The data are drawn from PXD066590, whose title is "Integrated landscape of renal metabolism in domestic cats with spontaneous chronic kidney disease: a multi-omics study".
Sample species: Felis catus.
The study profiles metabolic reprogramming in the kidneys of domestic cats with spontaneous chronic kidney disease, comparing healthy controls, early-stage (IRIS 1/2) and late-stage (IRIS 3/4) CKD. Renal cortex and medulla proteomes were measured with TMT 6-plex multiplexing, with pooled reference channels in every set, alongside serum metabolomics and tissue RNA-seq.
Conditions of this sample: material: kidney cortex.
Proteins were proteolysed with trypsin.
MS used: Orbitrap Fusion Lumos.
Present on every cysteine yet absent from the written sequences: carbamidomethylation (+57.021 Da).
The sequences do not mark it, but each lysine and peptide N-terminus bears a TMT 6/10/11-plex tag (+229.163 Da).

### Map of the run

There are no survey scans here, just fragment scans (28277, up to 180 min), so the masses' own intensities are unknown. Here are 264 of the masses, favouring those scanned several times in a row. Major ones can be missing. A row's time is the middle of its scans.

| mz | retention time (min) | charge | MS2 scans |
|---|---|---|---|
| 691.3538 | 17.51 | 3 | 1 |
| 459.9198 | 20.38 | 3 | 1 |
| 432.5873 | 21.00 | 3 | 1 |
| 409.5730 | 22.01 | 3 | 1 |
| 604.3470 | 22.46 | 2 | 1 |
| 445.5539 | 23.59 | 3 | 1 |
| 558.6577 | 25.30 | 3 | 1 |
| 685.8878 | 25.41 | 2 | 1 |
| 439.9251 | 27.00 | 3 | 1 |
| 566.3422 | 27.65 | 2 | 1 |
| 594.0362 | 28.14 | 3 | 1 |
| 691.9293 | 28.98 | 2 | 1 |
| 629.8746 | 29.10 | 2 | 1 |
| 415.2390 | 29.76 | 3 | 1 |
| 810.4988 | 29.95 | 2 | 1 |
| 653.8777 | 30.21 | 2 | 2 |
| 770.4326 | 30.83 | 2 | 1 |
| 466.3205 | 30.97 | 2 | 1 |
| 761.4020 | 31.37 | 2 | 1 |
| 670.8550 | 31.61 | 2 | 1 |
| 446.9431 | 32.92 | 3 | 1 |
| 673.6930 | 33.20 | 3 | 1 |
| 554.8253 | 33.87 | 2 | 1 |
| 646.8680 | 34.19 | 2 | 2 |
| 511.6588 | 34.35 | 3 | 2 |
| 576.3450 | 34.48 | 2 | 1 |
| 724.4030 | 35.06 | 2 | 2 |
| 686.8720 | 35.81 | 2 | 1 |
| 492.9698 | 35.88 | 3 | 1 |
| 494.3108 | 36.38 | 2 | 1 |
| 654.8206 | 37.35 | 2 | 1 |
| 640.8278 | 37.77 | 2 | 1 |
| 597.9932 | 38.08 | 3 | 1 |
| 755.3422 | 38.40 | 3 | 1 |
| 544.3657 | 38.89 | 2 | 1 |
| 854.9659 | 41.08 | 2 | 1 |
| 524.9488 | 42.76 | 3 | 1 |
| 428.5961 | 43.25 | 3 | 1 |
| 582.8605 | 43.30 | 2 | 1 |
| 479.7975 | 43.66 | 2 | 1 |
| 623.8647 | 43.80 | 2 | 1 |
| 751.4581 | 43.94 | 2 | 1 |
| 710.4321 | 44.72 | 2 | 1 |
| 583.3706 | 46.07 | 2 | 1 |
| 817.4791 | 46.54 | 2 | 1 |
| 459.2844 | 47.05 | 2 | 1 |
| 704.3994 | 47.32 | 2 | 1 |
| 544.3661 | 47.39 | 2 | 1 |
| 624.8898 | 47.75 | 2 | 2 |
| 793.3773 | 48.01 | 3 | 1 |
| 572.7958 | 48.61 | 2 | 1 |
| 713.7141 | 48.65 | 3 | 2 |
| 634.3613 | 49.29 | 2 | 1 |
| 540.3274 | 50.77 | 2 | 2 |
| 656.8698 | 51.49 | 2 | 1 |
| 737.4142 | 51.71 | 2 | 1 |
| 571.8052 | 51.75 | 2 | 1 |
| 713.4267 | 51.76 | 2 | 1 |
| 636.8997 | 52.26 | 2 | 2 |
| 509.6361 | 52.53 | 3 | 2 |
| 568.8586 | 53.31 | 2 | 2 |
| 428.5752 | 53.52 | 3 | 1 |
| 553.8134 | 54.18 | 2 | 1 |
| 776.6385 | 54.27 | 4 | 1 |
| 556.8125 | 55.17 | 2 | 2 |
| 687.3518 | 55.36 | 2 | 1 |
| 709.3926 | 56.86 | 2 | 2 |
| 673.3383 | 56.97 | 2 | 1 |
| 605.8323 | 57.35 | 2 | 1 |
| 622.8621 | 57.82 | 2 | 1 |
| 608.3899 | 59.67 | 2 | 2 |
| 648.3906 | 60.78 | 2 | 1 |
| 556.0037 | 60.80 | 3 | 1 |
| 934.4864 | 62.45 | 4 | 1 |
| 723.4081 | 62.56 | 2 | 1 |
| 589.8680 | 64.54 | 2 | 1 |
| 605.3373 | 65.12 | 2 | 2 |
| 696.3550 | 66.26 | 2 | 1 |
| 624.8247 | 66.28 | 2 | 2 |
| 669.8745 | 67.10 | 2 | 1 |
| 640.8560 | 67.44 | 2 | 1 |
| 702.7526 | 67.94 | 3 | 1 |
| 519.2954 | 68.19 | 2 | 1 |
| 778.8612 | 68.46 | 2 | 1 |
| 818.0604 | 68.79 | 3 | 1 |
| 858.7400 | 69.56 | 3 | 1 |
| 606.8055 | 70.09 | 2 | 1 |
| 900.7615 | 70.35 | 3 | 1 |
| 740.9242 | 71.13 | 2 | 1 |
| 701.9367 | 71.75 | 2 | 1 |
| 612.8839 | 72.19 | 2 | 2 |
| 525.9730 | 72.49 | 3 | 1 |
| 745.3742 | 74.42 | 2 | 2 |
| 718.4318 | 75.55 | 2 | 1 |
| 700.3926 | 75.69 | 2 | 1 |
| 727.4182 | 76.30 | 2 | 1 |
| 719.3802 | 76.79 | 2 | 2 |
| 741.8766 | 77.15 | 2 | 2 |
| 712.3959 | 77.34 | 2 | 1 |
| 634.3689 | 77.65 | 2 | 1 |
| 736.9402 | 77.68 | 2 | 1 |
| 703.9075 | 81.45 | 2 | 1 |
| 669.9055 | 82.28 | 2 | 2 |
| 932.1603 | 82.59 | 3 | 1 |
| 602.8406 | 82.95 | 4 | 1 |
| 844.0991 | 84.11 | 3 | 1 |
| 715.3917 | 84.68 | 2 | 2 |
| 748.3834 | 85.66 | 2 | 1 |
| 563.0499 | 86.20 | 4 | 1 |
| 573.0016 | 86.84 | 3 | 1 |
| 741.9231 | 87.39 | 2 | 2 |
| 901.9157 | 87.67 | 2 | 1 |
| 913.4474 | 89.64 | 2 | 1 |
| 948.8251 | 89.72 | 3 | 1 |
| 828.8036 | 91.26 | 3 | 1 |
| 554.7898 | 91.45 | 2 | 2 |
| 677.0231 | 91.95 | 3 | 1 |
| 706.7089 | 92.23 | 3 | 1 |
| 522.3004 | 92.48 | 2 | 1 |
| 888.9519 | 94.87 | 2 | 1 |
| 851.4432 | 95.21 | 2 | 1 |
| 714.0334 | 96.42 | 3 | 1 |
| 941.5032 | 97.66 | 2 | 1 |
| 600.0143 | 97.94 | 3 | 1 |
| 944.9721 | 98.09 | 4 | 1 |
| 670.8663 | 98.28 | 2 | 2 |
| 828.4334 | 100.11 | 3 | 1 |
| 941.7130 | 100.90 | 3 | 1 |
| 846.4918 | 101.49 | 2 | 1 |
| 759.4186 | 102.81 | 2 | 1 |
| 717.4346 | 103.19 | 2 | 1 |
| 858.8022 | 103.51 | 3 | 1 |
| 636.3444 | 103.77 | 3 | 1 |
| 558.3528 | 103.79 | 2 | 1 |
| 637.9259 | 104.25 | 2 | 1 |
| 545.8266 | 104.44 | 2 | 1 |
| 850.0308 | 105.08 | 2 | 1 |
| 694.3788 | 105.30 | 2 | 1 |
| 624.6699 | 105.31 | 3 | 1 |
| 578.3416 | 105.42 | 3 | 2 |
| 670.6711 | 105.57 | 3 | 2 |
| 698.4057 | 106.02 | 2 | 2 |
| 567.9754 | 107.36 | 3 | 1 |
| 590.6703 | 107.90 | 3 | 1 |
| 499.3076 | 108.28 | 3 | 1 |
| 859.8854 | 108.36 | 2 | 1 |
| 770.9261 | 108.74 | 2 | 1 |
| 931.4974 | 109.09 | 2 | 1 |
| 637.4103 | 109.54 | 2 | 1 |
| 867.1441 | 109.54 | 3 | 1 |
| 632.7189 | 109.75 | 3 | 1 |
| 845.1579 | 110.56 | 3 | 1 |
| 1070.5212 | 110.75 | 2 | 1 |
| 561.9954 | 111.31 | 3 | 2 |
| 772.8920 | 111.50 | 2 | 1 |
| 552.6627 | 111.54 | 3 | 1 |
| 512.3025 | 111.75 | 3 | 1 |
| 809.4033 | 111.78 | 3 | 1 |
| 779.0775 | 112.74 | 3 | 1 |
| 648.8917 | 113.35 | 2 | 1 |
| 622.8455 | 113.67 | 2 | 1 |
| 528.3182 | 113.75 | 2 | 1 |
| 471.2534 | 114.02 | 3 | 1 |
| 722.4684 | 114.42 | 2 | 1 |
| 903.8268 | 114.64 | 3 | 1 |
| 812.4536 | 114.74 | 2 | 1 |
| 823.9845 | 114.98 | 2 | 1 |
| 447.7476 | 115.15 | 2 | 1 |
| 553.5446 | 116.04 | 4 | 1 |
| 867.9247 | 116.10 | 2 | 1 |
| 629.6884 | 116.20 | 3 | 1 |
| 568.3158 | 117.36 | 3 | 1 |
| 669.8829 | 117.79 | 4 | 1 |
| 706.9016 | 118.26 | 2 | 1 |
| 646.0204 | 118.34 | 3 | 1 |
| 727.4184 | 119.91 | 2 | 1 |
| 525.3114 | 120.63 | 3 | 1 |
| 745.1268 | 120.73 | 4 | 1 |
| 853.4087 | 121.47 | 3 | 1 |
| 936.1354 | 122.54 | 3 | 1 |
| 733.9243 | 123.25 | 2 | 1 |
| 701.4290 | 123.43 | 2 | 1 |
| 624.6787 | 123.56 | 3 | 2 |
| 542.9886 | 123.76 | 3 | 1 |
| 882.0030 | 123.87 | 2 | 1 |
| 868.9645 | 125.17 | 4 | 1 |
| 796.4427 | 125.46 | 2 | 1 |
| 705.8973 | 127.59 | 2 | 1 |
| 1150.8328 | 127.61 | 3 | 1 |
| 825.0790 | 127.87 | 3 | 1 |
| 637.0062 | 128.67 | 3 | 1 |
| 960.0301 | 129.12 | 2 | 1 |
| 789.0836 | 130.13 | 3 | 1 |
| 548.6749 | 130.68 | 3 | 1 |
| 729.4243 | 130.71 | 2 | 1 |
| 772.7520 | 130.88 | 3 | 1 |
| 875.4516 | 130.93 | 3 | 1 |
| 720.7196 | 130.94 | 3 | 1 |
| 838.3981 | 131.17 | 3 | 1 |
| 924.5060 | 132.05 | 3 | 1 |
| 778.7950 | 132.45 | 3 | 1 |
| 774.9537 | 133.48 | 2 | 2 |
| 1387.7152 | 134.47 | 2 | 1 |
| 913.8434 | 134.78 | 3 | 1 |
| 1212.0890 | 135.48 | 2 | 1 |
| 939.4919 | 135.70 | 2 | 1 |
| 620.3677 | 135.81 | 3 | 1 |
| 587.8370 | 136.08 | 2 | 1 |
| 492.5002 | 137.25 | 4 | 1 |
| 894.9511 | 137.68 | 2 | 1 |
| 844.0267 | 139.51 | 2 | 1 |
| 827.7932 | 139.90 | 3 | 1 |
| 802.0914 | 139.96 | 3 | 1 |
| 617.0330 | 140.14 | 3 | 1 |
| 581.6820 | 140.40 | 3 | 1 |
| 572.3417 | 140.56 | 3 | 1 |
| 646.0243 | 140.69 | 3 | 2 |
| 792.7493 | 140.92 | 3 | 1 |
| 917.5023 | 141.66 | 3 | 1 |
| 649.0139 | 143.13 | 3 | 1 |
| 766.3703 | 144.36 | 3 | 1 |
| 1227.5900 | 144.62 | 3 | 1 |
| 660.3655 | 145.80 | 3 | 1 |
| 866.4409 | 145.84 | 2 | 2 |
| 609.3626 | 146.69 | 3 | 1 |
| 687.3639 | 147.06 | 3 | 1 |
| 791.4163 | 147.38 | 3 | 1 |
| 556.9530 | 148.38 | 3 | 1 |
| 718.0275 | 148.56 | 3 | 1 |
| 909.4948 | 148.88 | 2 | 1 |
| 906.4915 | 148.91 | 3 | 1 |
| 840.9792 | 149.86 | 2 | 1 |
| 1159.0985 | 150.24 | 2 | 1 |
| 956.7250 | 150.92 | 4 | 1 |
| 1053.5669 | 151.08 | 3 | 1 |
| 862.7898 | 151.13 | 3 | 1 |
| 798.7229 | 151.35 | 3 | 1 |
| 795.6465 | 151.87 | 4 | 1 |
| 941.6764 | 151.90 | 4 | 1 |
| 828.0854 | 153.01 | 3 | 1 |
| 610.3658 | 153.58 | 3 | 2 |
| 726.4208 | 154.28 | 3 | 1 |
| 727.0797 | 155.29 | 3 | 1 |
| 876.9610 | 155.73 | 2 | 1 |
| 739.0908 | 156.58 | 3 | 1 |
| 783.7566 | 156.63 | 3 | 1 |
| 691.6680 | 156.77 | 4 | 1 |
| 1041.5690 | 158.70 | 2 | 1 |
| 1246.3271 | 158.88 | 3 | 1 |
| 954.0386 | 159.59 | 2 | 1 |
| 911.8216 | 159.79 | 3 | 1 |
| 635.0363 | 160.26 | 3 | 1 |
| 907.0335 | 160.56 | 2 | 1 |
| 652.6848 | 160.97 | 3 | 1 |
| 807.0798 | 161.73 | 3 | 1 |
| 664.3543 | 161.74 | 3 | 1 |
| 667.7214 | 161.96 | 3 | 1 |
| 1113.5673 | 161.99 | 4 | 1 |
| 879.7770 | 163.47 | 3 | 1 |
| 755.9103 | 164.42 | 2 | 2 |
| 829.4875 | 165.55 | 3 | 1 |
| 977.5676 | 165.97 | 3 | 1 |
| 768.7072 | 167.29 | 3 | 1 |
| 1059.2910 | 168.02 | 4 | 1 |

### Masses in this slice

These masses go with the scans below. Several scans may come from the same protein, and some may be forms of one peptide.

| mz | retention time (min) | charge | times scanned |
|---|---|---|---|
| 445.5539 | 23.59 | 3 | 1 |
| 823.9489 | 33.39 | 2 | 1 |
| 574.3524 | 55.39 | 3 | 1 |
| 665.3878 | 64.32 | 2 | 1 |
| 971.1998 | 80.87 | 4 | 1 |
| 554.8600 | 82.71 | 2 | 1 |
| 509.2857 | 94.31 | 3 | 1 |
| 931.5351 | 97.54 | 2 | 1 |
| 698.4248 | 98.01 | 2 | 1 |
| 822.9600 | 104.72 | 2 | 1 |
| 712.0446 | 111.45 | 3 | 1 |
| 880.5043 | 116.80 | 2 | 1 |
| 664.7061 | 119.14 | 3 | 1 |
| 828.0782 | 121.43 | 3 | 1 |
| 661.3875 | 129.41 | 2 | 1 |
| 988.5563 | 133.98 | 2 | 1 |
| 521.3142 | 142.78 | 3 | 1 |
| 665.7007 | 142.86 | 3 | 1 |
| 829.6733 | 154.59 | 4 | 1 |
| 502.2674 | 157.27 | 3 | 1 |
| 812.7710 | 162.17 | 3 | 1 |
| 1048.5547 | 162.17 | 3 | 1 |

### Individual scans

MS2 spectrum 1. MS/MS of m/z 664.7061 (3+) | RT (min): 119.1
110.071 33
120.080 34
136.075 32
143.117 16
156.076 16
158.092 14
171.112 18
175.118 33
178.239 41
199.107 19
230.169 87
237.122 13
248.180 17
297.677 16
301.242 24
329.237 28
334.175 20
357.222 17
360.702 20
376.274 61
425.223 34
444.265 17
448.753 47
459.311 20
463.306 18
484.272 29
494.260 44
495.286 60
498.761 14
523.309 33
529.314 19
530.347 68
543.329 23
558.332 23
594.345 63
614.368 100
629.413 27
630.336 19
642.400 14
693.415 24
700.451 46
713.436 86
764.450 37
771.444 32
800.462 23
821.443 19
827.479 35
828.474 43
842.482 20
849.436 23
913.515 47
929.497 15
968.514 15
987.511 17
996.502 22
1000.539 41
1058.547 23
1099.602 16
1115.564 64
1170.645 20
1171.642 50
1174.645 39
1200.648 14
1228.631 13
Leading candidate: VDVAVNCAGIAVAM[Oxidation]K [very high]
Protein: Ketoreductase domain-containing protein (HSD17B10, A0ABI7W894)
Labelled peaks: [(614.368, "b4"), (230.169, "intact tag"), (713.436, "b5"), (530.347, "y3-CH4SO"), (1115.564, "b9"), (594.345, "y3"), (376.274, "y1"), (700.451, "y5-CH4SO"), (764.450, "y5"), (827.479, "b6"), (523.309, "y2"), (329.237, "b1"), (629.413, "y4-CH4SO"), (693.415, "y4"), (301.242, "a1"), (1058.547, "b8"), (543.329, "b3"), (459.311, "y2-CH4SO"), (444.265, "b2"), (987.511, "b7"), (297.677, "y3²⁺")]
Further peaks fit a co-eluting peptide: VAELEAALQR (2+, m/z 664.89): y1 175.118, b3 529.314, y5 558.332, b4 642.400, b5 771.444, y7 800.462, b6 842.482, b7 913.515, y8 929.497, y9 1000.539

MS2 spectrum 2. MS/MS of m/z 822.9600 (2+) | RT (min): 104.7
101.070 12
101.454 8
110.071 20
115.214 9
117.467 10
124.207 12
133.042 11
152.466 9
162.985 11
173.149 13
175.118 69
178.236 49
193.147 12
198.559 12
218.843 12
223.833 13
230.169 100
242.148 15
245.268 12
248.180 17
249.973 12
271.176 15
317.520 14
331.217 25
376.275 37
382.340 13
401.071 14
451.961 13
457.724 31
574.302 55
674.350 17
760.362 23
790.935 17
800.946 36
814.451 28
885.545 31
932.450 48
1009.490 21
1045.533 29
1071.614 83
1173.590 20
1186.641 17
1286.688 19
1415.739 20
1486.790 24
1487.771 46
Leading candidate: TQDGETALQLAIR [very high]
Protein: Ankyrin repeat and FYVE domain containing 1 (ANKFY1, A0ABI7XGR6)
Labelled peaks: [(230.169, "intact tag"), (1071.614, "y10"), (175.118, "y1"), (574.302, "b3"), (932.450, "b7"), (885.545, "y8"), (1045.533, "b8"), (814.451, "precursor-NH3²⁺"), (331.217, "b1"), (760.362, "b5"), (1173.590, "b9"), (1186.641, "y11"), (242.148, "internal LQ"), (271.176, "y2-NH3"), (101.070, "Imm-Q")]

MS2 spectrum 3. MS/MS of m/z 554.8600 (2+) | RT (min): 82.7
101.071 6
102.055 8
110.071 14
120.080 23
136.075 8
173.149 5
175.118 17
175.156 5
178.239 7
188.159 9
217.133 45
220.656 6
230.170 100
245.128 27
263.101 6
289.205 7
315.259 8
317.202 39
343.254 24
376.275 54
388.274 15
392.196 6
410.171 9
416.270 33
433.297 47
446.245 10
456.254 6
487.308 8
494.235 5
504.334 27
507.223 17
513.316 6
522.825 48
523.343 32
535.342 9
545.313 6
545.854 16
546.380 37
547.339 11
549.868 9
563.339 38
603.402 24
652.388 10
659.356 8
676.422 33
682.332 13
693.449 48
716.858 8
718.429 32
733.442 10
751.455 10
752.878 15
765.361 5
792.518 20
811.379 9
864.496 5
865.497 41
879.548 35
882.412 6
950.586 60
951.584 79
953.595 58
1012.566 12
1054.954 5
Leading candidate: unknown

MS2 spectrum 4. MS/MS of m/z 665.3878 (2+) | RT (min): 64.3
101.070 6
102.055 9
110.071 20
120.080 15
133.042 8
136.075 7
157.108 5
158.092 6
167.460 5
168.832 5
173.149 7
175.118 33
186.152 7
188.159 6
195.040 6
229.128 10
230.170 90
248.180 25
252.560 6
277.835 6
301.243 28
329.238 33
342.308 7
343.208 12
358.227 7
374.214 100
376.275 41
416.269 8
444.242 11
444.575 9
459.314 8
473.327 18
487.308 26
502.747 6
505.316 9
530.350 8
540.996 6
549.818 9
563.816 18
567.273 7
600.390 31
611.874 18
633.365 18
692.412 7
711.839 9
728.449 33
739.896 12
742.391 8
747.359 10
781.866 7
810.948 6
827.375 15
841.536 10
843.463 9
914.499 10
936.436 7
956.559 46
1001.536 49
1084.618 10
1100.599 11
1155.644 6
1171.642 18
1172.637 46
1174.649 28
Leading candidate: VSAIQIDGAAR [very high]
Protein: Torsin 1A interacting protein 2 (TOR1AIP2, A0ABI7WEF1)
Labelled peaks: [(374.214, "y4"), (230.170, "intact tag"), (1001.536, "y10"), (956.559, "b7"), (175.118, "y1"), (728.449, "b5"), (329.238, "b1"), (600.390, "b4"), (301.243, "a1"), (487.308, "b3"), (229.128, "y2-NH3"), (841.536, "b6"), (914.499, "y9"), (1084.618, "b9"), (843.463, "y8"), (416.269, "b2"), (459.314, "a3"), (1155.644, "b10"), (158.092, "y1-NH3"), (101.070, "Imm-Q"), (157.108, "y1-H2O")]

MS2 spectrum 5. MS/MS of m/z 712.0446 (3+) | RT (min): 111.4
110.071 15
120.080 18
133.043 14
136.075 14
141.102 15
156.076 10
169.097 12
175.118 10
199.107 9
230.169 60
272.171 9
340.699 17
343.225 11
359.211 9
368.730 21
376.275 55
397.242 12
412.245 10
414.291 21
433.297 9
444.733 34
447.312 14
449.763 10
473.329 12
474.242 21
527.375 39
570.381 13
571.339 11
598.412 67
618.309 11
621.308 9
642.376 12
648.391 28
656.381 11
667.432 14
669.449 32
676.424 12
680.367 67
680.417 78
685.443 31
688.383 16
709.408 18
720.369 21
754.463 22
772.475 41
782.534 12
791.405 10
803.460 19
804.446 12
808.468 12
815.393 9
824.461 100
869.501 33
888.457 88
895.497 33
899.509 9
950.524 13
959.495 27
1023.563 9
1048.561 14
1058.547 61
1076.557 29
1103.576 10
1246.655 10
Leading candidate: ALLASSCGSVAPASIM[Oxidation]TPR [very high]
Protein: Cubilin (CUBN, A0ABI7YTC7)
Labelled peaks: [(824.461, "y8-CH4SO"), (888.457, "y8"), (598.412, "b4"), (230.169, "intact tag"), (772.475, "b6"), (527.375, "b3"), (444.733, "y8²⁺"), (895.497, "y9-CH4SO"), (685.443, "b5"), (1076.557, "b9"), (959.495, "y9"), (754.463, "b6-H2O"), (720.369, "y6"), (414.291, "b2"), (1048.561, "a9"), (667.432, "b5-H2O"), (133.043, "Imm-C(cam)"), (175.118, "y1"), (791.405, "y7"), (1246.655, "b11"), (272.171, "y2")]

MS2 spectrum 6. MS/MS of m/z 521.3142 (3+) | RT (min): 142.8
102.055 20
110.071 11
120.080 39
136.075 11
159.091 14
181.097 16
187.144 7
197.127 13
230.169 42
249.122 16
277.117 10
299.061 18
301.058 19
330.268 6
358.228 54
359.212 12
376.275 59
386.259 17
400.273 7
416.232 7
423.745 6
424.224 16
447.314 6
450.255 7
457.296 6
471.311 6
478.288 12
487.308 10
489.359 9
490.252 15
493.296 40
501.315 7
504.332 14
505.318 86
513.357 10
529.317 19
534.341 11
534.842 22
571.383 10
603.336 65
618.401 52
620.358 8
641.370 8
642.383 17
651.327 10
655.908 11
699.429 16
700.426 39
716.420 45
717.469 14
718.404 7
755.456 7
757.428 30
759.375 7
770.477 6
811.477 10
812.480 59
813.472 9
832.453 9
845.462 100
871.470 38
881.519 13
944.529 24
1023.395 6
Leading candidate: EMLIEVIEK [very high]
Protein: AP-3 complex subunit beta (AP3B1, A0ABI7Y2X3)
Labelled peaks: [(845.462, "b5"), (505.318, "y2"), (603.336, "b3"), (376.275, "y1"), (358.228, "y7³⁺"), (618.401, "y3"), (716.420, "b4"), (230.169, "intact tag"), (944.529, "b6"), (102.055, "Imm-E"), (490.252, "b2"), (717.469, "y4"), (359.212, "b1"), (487.308, "y2-H2O")]

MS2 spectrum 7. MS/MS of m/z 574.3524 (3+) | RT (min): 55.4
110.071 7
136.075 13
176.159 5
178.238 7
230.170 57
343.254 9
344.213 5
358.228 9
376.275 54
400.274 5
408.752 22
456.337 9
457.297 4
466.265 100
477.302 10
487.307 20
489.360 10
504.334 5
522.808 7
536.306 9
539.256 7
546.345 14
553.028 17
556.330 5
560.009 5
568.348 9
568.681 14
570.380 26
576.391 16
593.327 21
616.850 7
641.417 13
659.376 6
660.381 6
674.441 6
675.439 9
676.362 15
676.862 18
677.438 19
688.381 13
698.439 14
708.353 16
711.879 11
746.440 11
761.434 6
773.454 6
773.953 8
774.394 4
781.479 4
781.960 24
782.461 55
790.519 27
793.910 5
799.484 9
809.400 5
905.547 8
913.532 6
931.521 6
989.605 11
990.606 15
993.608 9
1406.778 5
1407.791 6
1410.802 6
Leading candidate: NKDDITSLK [very high]
Protein: Cubilin (CUBN, A0ABI7YTC7)
Labelled peaks: [(466.265, "b4²⁺"), (230.170, "intact tag"), (376.275, "y1"), (790.519, "y5"), (408.752, "b3²⁺"), (677.438, "y4"), (576.391, "y3"), (568.681, "precursor-NH3³⁺"), (489.360, "y2"), (568.348, "precursor-H2O³⁺"), (905.547, "y6"), (522.808, "b5²⁺"), (616.850, "b7²⁺"), (931.521, "b4"), (344.213, "b1")]

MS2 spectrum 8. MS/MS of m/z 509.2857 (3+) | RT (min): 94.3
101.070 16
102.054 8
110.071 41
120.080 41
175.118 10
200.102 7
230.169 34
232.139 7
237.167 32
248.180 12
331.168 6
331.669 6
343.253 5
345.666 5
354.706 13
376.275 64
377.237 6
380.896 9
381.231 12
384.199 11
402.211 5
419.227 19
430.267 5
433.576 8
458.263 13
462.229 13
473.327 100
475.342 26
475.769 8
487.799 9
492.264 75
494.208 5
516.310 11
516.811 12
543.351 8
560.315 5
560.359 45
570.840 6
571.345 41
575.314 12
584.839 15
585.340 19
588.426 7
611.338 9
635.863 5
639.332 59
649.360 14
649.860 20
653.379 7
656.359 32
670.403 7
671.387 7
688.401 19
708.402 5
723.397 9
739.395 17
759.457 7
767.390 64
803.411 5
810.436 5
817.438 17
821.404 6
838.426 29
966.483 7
Leading candidate: FDFQAQSPK [very high]
Protein: Sorbin and SH3 domain containing 3 (SORBS3, A0ABI8A3M1)
Labelled peaks: [(473.327, "y2"), (492.264, "b2"), (767.390, "b4"), (376.275, "y1"), (639.332, "b3"), (560.359, "y3"), (120.080, "Imm-F"), (230.169, "intact tag"), (237.167, "y2²⁺"), (838.426, "b5"), (739.395, "a4"), (101.070, "Imm-Q"), (611.338, "a3"), (200.102, "internal QA"), (966.483, "b6"), (671.387, "y4-NH3"), (759.457, "y5"), (670.403, "y4-H2O"), (821.404, "b5-NH3"), (377.237, "b1"), (810.436, "a5")]

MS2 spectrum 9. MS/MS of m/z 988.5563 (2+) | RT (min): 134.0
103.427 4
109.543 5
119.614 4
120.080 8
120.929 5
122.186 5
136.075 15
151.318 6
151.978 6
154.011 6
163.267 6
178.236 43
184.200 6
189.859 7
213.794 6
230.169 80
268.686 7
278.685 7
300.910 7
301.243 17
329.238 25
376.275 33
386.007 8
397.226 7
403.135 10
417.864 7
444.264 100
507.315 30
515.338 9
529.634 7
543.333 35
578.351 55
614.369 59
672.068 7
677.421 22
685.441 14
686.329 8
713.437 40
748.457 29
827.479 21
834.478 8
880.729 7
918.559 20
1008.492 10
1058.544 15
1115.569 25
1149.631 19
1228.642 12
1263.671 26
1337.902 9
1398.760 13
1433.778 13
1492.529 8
Compared with scan 1, this peptide measures about 16.00 Da lighter. Shared peaks include that scan's b2, b3, b4, b5, b6, b8, b9 and y1. Shifted by that mass: scan 1's y2 to 507.315, y3 to 578.351, y4 to 677.421, y5 to 748.457.
Leading candidate: VDVAVNCAGIAVAMK [very high]
Protein: Ketoreductase domain-containing protein (HSD17B10, A0ABI7W894)
Labelled peaks: [(444.264, "b2"), (230.169, "intact tag"), (614.369, "b4"), (578.351, "y3"), (713.437, "b5"), (543.333, "b3"), (376.275, "y1"), (507.315, "y2"), (748.457, "y5"), (1263.671, "y10"), (1115.569, "b9"), (329.238, "b1"), (677.421, "y4"), (827.479, "b6"), (918.559, "y7"), (1149.631, "y9"), (301.243, "a1"), (1058.544, "b8"), (685.441, "a5"), (1398.760, "b12"), (1433.778, "y12"), (1228.642, "b10"), (515.338, "a3")]

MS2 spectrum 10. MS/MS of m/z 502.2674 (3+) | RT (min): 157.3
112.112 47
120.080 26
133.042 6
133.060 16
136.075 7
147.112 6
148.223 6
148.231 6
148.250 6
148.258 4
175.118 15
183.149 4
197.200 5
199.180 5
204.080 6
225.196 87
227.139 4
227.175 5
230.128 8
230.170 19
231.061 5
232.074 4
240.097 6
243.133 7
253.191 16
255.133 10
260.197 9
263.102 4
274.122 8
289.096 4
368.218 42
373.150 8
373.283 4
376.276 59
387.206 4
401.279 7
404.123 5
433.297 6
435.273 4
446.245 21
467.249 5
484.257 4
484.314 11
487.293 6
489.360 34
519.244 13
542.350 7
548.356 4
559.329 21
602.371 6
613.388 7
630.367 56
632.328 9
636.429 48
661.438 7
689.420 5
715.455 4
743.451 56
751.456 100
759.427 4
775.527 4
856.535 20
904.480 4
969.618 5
Leading candidate: TDLALILCAGDN [very high]
Protein: Calbindin (CALB1, A0ABI7YN78)
Labelled peaks: [(743.451, "b5"), (630.367, "b4"), (446.245, "b2"), (559.329, "b3"), (856.535, "b6"), (230.170, "intact tag"), (133.060, "y1"), (133.042, "Imm-C(cam)"), (602.371, "a4"), (404.123, "internal CAGD"), (231.061, "y2-NH3"), (969.618, "b7"), (715.455, "a5"), (289.096, "internal CAG"), (387.206, "internal ILC")]

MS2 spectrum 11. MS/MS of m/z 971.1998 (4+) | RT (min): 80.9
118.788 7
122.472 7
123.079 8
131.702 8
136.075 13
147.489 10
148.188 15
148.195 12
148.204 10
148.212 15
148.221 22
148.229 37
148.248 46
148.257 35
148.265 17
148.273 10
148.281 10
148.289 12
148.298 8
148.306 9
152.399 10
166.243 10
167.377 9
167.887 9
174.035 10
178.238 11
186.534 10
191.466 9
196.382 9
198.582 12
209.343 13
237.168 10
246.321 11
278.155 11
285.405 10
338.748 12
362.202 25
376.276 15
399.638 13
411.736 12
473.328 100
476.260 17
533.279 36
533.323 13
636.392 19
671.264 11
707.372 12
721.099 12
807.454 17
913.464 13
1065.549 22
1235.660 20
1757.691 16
Leading candidate: VHQEVENIGPGSADAGDQSEDSDETNYGNYPK with an M+1 precursor [high]
Protein: Torsin 1A interacting protein 2 (TOR1AIP2, A0ABI7WEF1)
Labelled peaks: [(473.328, "y2"), (533.279, "b7²⁺"), (362.202, "b4²⁺"), (1065.549, "b7"), (1235.660, "b9"), (636.392, "y3"), (807.454, "y5"), (476.260, "b6²⁺"), (376.276, "y1"), (136.075, "Imm-Y"), (411.736, "b5²⁺"), (237.168, "y2²⁺")]

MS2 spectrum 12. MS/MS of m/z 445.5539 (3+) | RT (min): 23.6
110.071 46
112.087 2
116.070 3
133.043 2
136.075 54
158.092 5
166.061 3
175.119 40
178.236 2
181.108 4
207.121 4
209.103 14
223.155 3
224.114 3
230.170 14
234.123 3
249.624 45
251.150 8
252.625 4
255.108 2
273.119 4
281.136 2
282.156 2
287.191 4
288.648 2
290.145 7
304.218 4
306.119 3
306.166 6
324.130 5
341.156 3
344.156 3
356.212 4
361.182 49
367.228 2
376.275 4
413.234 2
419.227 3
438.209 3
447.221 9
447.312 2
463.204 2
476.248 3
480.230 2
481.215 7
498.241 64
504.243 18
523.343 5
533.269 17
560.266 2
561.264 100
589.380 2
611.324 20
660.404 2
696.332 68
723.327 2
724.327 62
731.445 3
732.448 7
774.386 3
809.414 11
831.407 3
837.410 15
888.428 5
Leading candidate: GCGGYLHADR [very high]
Protein: Cubilin (CUBN, A0ABI7YTC7)
Labelled peaks: [(561.264, "b4"), (696.332, "a5"), (498.241, "y4"), (724.327, "b5"), (136.075, "Imm-Y"), (361.182, "y3"), (110.071, "Imm-H"), (249.624, "y4²⁺"), (175.119, "y1"), (611.324, "y5"), (504.243, "b3"), (533.269, "a4"), (837.410, "b6"), (230.170, "intact tag"), (209.103, "internal HA"), (809.414, "a6"), (447.221, "b2"), (251.150, "internal LH"), (481.215, "y4-NH3"), (290.145, "y2"), (306.166, "y5²⁺"), (158.092, "y1-NH3"), (888.428, "y8"), (324.130, "internal HAD"), (273.119, "y2-NH3"), (287.191, "b1"), (181.108, "internal HA-CO"), (419.227, "a2"), (774.386, "y6"), (344.156, "y3-NH3"), (476.248, "a3"), (223.155, "internal LH-CO"), (831.407, "y7"), (480.230, "y4-H2O"), (112.087, "Imm-R-NH3"), (133.043, "Imm-C(cam)")]

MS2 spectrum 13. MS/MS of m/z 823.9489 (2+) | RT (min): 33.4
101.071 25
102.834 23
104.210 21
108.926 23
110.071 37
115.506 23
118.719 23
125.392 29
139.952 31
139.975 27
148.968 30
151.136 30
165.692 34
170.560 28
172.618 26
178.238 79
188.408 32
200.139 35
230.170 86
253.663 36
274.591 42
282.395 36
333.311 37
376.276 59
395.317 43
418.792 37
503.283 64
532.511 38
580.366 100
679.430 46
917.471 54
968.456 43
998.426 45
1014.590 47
Leading candidate: SDNSPTHVGFK [high]
Protein: Cubilin (CUBN, A0ABI7YTC7)
Labelled peaks: [(580.366, "y3"), (230.170, "intact tag"), (376.276, "y1"), (1014.590, "y7"), (679.430, "y4"), (968.456, "b7"), (110.071, "Imm-H")]

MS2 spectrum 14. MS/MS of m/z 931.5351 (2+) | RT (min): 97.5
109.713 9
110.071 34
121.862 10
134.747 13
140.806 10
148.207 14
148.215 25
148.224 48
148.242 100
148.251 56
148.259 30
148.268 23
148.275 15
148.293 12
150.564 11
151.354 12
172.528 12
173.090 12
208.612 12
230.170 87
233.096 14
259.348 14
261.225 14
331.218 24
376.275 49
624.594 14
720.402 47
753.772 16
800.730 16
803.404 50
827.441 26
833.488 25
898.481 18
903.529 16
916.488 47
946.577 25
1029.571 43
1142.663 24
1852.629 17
Leading candidate: EGSTAQLIINTEK [high]
Protein: AP-3 complex subunit beta (AP3B1, A0ABI7Y2X3)
Labelled peaks: [(230.170, "intact tag"), (803.404, "b6"), (376.275, "y1"), (916.488, "b7"), (720.402, "y4"), (1029.571, "b8"), (833.488, "y5"), (946.577, "y6"), (331.218, "a1"), (1142.663, "b9"), (898.481, "b7-H2O")]

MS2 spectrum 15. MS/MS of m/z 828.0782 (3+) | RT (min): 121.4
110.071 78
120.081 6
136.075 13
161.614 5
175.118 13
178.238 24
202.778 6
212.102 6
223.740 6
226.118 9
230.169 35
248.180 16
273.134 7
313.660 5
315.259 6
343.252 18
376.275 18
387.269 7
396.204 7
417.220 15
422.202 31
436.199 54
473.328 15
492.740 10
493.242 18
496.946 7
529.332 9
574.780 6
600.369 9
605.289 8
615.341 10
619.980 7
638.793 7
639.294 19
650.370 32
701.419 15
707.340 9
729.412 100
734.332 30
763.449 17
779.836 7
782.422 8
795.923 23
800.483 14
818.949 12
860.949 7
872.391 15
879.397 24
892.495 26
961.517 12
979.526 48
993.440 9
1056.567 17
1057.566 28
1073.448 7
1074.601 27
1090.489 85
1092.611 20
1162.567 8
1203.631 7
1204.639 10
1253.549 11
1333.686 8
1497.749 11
Leading candidate: SYGLLESIHYPNPYSDNQR [very high]
Protein: Cubilin (CUBN, A0ABI7YTC7)
Labelled peaks: [(1090.489, "y9"), (110.071, "Imm-H"), (979.526, "b7"), (230.169, "intact tag"), (650.370, "b4"), (1074.601, "b8-H2O"), (892.495, "b6"), (879.397, "y7"), (1092.611, "b8"), (763.449, "b5"), (417.220, "y3"), (136.075, "Imm-Y"), (175.118, "y1"), (961.517, "b7-H2O"), (1253.549, "y10"), (615.341, "b9²⁺"), (993.440, "y8")]

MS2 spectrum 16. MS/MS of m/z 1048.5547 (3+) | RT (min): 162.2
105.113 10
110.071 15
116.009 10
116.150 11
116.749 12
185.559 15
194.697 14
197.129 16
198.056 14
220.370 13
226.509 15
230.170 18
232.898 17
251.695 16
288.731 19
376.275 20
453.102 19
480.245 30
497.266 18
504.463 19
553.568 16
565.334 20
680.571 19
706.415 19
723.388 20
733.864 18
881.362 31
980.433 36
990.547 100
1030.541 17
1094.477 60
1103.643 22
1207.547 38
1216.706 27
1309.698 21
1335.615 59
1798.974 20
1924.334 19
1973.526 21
Leading candidate: DDCFNVNIQPPVGELLLPVAMSEK [high]
Protein: AP-3 complex subunit beta (AP3B1, A0ABI7Y2X3)
Labelled peaks: [(990.547, "y7"), (1094.477, "b7"), (1335.615, "b9"), (1207.547, "b8"), (980.433, "b6"), (881.362, "b5"), (480.245, "internal PPVGE"), (1216.706, "y9"), (376.275, "y1"), (723.388, "y4"), (230.170, "intact tag"), (197.129, "internal PV")]

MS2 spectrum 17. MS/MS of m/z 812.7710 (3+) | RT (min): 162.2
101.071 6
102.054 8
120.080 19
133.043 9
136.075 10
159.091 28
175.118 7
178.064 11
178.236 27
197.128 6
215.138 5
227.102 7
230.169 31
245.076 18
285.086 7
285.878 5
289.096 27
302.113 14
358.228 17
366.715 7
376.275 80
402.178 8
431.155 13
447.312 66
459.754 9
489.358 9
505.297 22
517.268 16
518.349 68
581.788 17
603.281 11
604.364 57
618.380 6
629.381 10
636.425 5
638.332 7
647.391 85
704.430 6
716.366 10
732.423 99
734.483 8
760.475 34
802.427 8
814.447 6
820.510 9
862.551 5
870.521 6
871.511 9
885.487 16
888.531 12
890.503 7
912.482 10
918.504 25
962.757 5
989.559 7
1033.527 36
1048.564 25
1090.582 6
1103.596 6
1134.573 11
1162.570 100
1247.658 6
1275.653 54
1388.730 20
Leading candidate: QFVQWDELLCQLEAAK [very high]
Protein: Dynactin subunit 3 (DCTN3, A0ABI7XGW3)
Labelled peaks: [(1162.570, "b7"), (732.423, "b4"), (647.391, "y4"), (376.275, "y1"), (518.349, "y3"), (447.312, "y2"), (604.364, "b3"), (1275.653, "b8"), (1033.527, "b6"), (760.475, "y5"), (230.169, "intact tag"), (159.091, "Imm-W"), (289.096, "internal CQ"), (918.504, "b5"), (1048.564, "y7"), (505.297, "b2"), (1388.730, "b9"), (120.080, "Imm-F"), (245.076, "internal DE"), (358.228, "b1"), (302.113, "internal WD"), (431.155, "internal WDE"), (888.531, "y6"), (1134.573, "a7"), (629.381, "y4-H2O"), (871.511, "y6-NH3"), (133.043, "Imm-C(cam)"), (102.054, "Imm-E"), (402.178, "internal LCQ"), (890.503, "a5"), (1247.658, "a8"), (704.430, "a4"), (870.521, "y6-H2O"), (101.071, "Imm-Q")]

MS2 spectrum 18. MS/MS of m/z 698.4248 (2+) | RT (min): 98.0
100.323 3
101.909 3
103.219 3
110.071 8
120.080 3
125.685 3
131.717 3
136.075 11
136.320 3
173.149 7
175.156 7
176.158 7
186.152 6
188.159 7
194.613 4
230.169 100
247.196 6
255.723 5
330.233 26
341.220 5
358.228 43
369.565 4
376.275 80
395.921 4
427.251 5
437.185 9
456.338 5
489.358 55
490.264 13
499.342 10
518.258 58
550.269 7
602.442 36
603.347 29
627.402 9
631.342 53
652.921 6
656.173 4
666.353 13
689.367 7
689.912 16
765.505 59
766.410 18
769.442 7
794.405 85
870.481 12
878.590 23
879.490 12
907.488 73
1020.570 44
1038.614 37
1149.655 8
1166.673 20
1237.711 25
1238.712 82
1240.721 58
Leading candidate: QCIYIIK [very high]
Protein: Cubilin (CUBN, A0ABI7YTC7)
Labelled peaks: [(230.169, "intact tag"), (794.405, "b4"), (376.275, "y1"), (907.488, "b5"), (765.505, "y4"), (518.258, "b2"), (489.358, "y2"), (631.342, "b3"), (1020.570, "b6"), (358.228, "b1"), (1038.614, "y6"), (602.442, "y3"), (603.347, "a3"), (330.233, "a1"), (878.590, "y5"), (766.410, "a4"), (689.912, "precursor-NH3²⁺"), (490.264, "a2"), (879.490, "a5"), (136.075, "Imm-Y"), (437.185, "internal CIY"), (550.269, "internal CIYI")]

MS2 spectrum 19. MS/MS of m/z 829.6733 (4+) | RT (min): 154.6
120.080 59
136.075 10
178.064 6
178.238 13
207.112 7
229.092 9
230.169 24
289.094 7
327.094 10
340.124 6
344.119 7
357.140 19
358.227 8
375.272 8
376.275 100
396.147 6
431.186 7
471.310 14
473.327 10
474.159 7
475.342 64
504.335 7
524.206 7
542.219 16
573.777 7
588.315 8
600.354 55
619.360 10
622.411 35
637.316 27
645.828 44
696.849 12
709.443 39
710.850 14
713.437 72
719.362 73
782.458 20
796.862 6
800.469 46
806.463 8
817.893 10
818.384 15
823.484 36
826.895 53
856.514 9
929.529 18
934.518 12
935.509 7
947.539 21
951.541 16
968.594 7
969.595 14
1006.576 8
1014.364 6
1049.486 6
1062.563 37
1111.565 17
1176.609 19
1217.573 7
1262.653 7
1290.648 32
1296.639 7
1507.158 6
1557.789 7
Leading candidate: QLEISFDNNFLIPSGDGQCQNSFVK [very high]
Protein: Cubilin (CUBN, A0ABI7YTC7)
Labelled peaks: [(376.275, "y1"), (713.437, "b4"), (475.342, "y2"), (120.080, "Imm-F"), (600.354, "b3"), (826.895, "y13²⁺"), (800.469, "b5"), (709.443, "y4"), (1062.563, "b7"), (823.484, "y5"), (622.411, "y3"), (1290.648, "b9"), (230.169, "intact tag"), (947.539, "b6"), (782.458, "b5-H2O"), (1176.609, "b8"), (357.140, "internal PSGD"), (929.529, "b6-H2O"), (1111.565, "y7"), (951.541, "y6"), (542.219, "internal PSGDGQ"), (818.384, "y13-NH3²⁺"), (471.310, "b2"), (934.518, "y6-NH3"), (817.893, "y13-H2O²⁺"), (229.092, "internal NN"), (806.463, "y5-NH3"), (358.227, "b1"), (344.119, "internal DNN"), (1262.653, "a9"), (289.094, "internal QC")]

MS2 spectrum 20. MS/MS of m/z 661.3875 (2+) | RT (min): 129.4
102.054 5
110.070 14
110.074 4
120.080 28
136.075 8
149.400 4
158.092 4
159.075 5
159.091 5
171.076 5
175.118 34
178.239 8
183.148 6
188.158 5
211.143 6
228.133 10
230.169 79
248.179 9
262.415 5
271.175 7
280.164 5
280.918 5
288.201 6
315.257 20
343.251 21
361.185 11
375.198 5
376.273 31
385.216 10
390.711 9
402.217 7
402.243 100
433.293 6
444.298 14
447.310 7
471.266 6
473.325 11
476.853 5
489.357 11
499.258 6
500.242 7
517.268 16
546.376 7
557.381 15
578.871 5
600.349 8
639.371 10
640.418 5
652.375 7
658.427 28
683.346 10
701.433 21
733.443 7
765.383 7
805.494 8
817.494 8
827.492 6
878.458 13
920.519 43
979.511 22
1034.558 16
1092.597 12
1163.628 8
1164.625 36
Leading candidate: ITLTFN[Deamidated]NLR [very high]
Protein: Cubilin (CUBN, A0ABI7YTC7)
Labelled peaks: [(402.243, "y3"), (230.169, "intact tag"), (920.519, "b6"), (175.118, "y1"), (658.427, "b4"), (120.080, "Imm-F"), (979.511, "y8"), (343.251, "b1"), (315.257, "a1"), (1034.558, "b7"), (517.268, "y4"), (557.381, "b3"), (444.298, "b2"), (878.458, "y7"), (385.216, "y3-NH3"), (228.133, "internal NL"), (805.494, "b5"), (500.242, "y4-NH3"), (652.375, "precursor-H2O²⁺"), (271.175, "y2-NH3"), (765.383, "y6"), (499.258, "y4-H2O"), (288.201, "y2"), (640.418, "b4-H2O"), (158.092, "y1-NH3")]

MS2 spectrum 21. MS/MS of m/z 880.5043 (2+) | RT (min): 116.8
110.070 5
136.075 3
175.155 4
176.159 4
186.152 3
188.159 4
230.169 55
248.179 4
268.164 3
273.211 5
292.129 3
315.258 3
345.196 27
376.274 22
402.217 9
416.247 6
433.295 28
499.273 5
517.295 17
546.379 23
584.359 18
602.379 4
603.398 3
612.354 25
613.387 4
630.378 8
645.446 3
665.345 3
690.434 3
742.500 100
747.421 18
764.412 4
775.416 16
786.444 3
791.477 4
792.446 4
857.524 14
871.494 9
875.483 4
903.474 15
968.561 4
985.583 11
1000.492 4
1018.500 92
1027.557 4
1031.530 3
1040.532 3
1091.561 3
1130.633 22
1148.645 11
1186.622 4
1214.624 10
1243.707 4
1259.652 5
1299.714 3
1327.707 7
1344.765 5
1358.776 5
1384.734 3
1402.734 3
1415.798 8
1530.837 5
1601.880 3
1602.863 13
Leading candidate: DGPLYQDPVLGK [very high]
Protein: Cubilin (CUBN, A0ABI7YTC7)
Labelled peaks: [(742.500, "y5"), (1018.500, "b7"), (230.169, "intact tag"), (433.295, "y2"), (345.196, "b1"), (612.354, "b4"), (546.379, "y3"), (376.274, "y1"), (1130.633, "y8-H2O"), (747.421, "a5"), (584.359, "a4"), (775.416, "b5"), (903.474, "b6"), (857.524, "y6"), (1148.645, "y8"), (985.583, "y7"), (1214.624, "b9"), (871.494, "precursor-H2O²⁺"), (402.217, "b2"), (1415.798, "y11"), (1327.707, "b10"), (499.273, "b3"), (1358.776, "y10"), (1186.622, "a9"), (875.483, "a6"), (968.561, "y7-NH3"), (1000.492, "b7-H2O"), (136.075, "Imm-Y"), (645.446, "y4"), (1299.714, "a10"), (268.164, "internal GPL"), (1384.734, "b11"), (292.129, "internal YQ")]

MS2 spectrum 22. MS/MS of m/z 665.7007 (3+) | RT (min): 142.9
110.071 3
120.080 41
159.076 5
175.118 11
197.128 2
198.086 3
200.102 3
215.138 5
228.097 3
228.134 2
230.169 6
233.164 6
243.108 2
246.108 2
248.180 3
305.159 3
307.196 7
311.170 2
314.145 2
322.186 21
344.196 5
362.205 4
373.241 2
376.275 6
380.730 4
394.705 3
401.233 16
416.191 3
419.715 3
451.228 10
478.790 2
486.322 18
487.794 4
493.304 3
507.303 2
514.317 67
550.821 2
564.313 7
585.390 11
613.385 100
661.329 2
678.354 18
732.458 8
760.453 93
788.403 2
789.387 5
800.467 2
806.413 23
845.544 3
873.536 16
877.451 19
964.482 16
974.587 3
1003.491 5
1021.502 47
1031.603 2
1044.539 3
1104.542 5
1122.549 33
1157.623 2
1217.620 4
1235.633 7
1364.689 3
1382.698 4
Leading candidate: GNLVFLTGSAQNIEFR [very high]
Protein: Cubilin (CUBN, A0ABI7YTC7)
Labelled peaks: [(613.385, "b4"), (760.453, "b5"), (514.317, "b3"), (1021.502, "y9"), (120.080, "Imm-F"), (1122.549, "y10"), (806.413, "y6"), (322.186, "y2"), (877.451, "y7"), (678.354, "y5"), (486.322, "a3"), (401.233, "b2"), (873.536, "b6"), (964.482, "y8"), (175.118, "y1"), (585.390, "a4"), (451.228, "y3"), (732.458, "a5"), (1235.633, "y11"), (564.313, "y4"), (230.169, "intact tag"), (789.387, "y6-NH3"), (159.076, "internal TG"), (1104.542, "y10-H2O"), (215.138, "internal LT"), (344.196, "internal FLT-H2O"), (1003.491, "y9-H2O"), (1382.698, "y12"), (1217.620, "y11-H2O"), (362.205, "internal FLT"), (200.102, "internal AQ"), (394.705, "y6-H2O²⁺"), (228.097, "internal TGS-H2O"), (1364.689, "y12-H2O"), (974.587, "b7"), (305.159, "y2-NH3"), (845.544, "a6"), (197.128, "internal LT-H2O"), (228.134, "internal NL"), (788.403, "y6-H2O"), (246.108, "internal TGS"), (661.329, "y5-NH3"), (314.145, "internal AQN"), (243.108, "internal QN"), (1031.603, "b8"), (373.241, "a2")]

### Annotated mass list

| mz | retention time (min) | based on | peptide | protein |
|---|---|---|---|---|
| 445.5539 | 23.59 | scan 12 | GCGGYLHADR | CUBN |
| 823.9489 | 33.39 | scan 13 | SDNSPTHVGFK | CUBN |
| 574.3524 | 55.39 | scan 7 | NKDDITSLK | CUBN |
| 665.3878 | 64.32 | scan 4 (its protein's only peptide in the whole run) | VSAIQIDGAAR | TOR1AIP2 (rests on one peptide) |
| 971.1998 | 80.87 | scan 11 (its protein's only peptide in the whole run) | VHQEVENIGPGSADAGDQSEDSDETNYGNYPK with an M+1 precursor | TOR1AIP2 (rests on one peptide) |
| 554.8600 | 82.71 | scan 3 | unassigned | - |
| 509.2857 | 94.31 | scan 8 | FDFQAQSPK | SORBS3 |
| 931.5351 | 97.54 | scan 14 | EGSTAQLIINTEK | AP3B1 |
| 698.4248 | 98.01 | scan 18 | QCIYIIK | CUBN |
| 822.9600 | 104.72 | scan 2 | TQDGETALQLAIR | ANKFY1 |
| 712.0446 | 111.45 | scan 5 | ALLASSCGSVAPASIM[Oxidation]TPR | CUBN |
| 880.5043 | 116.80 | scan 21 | DGPLYQDPVLGK | CUBN |
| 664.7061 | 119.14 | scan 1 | VDVAVNCAGIAVAM[Oxidation]K | HSD17B10 |
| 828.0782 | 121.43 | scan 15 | SYGLLESIHYPNPYSDNQR | CUBN |
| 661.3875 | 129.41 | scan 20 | ITLTFN[Deamidated]NLR | CUBN |
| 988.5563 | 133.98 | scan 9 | VDVAVNCAGIAVAMK | HSD17B10 |
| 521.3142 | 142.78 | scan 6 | EMLIEVIEK | AP3B1 |
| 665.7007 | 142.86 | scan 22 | GNLVFLTGSAQNIEFR | CUBN |
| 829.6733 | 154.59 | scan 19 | QLEISFDNNFLIPSGDGQCQNSFVK | CUBN |
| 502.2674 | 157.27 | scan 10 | TDLALILCAGDN | CALB1 |
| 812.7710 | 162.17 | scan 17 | QFVQWDELLCQLEAAK | DCTN3 |
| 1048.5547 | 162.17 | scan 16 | DDCFNVNIQPPVGELLLPVAMSEK | AP3B1 |

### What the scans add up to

- Scans 4 and 11: 2 peptides of Torsin 1A interacting protein 2 (TOR1AIP2, A0ABI7WEF1). These scans cover residues 52-83 and 327-337 of its 472 residues.
- Scans 5, 7, 12, 13, 15, 18, 19, 20, 21 and 22: 10 peptides of Cubilin (CUBN, A0ABI7YTC7). These scans cover residues 46-61, 85-93, 649-660, 729-735, 1284-1302, 2088-2097, 2315-2325, 2487-2495, 2839-2863 and 2874-2892 of its 3620 residues.
- Scans 6, 14 and 16: 3 peptides of AP-3 complex subunit beta (AP3B1, A0ABI7Y2X3). These scans cover residues 186-194, 991-1014 and 1087-1099 of its 1117 residues.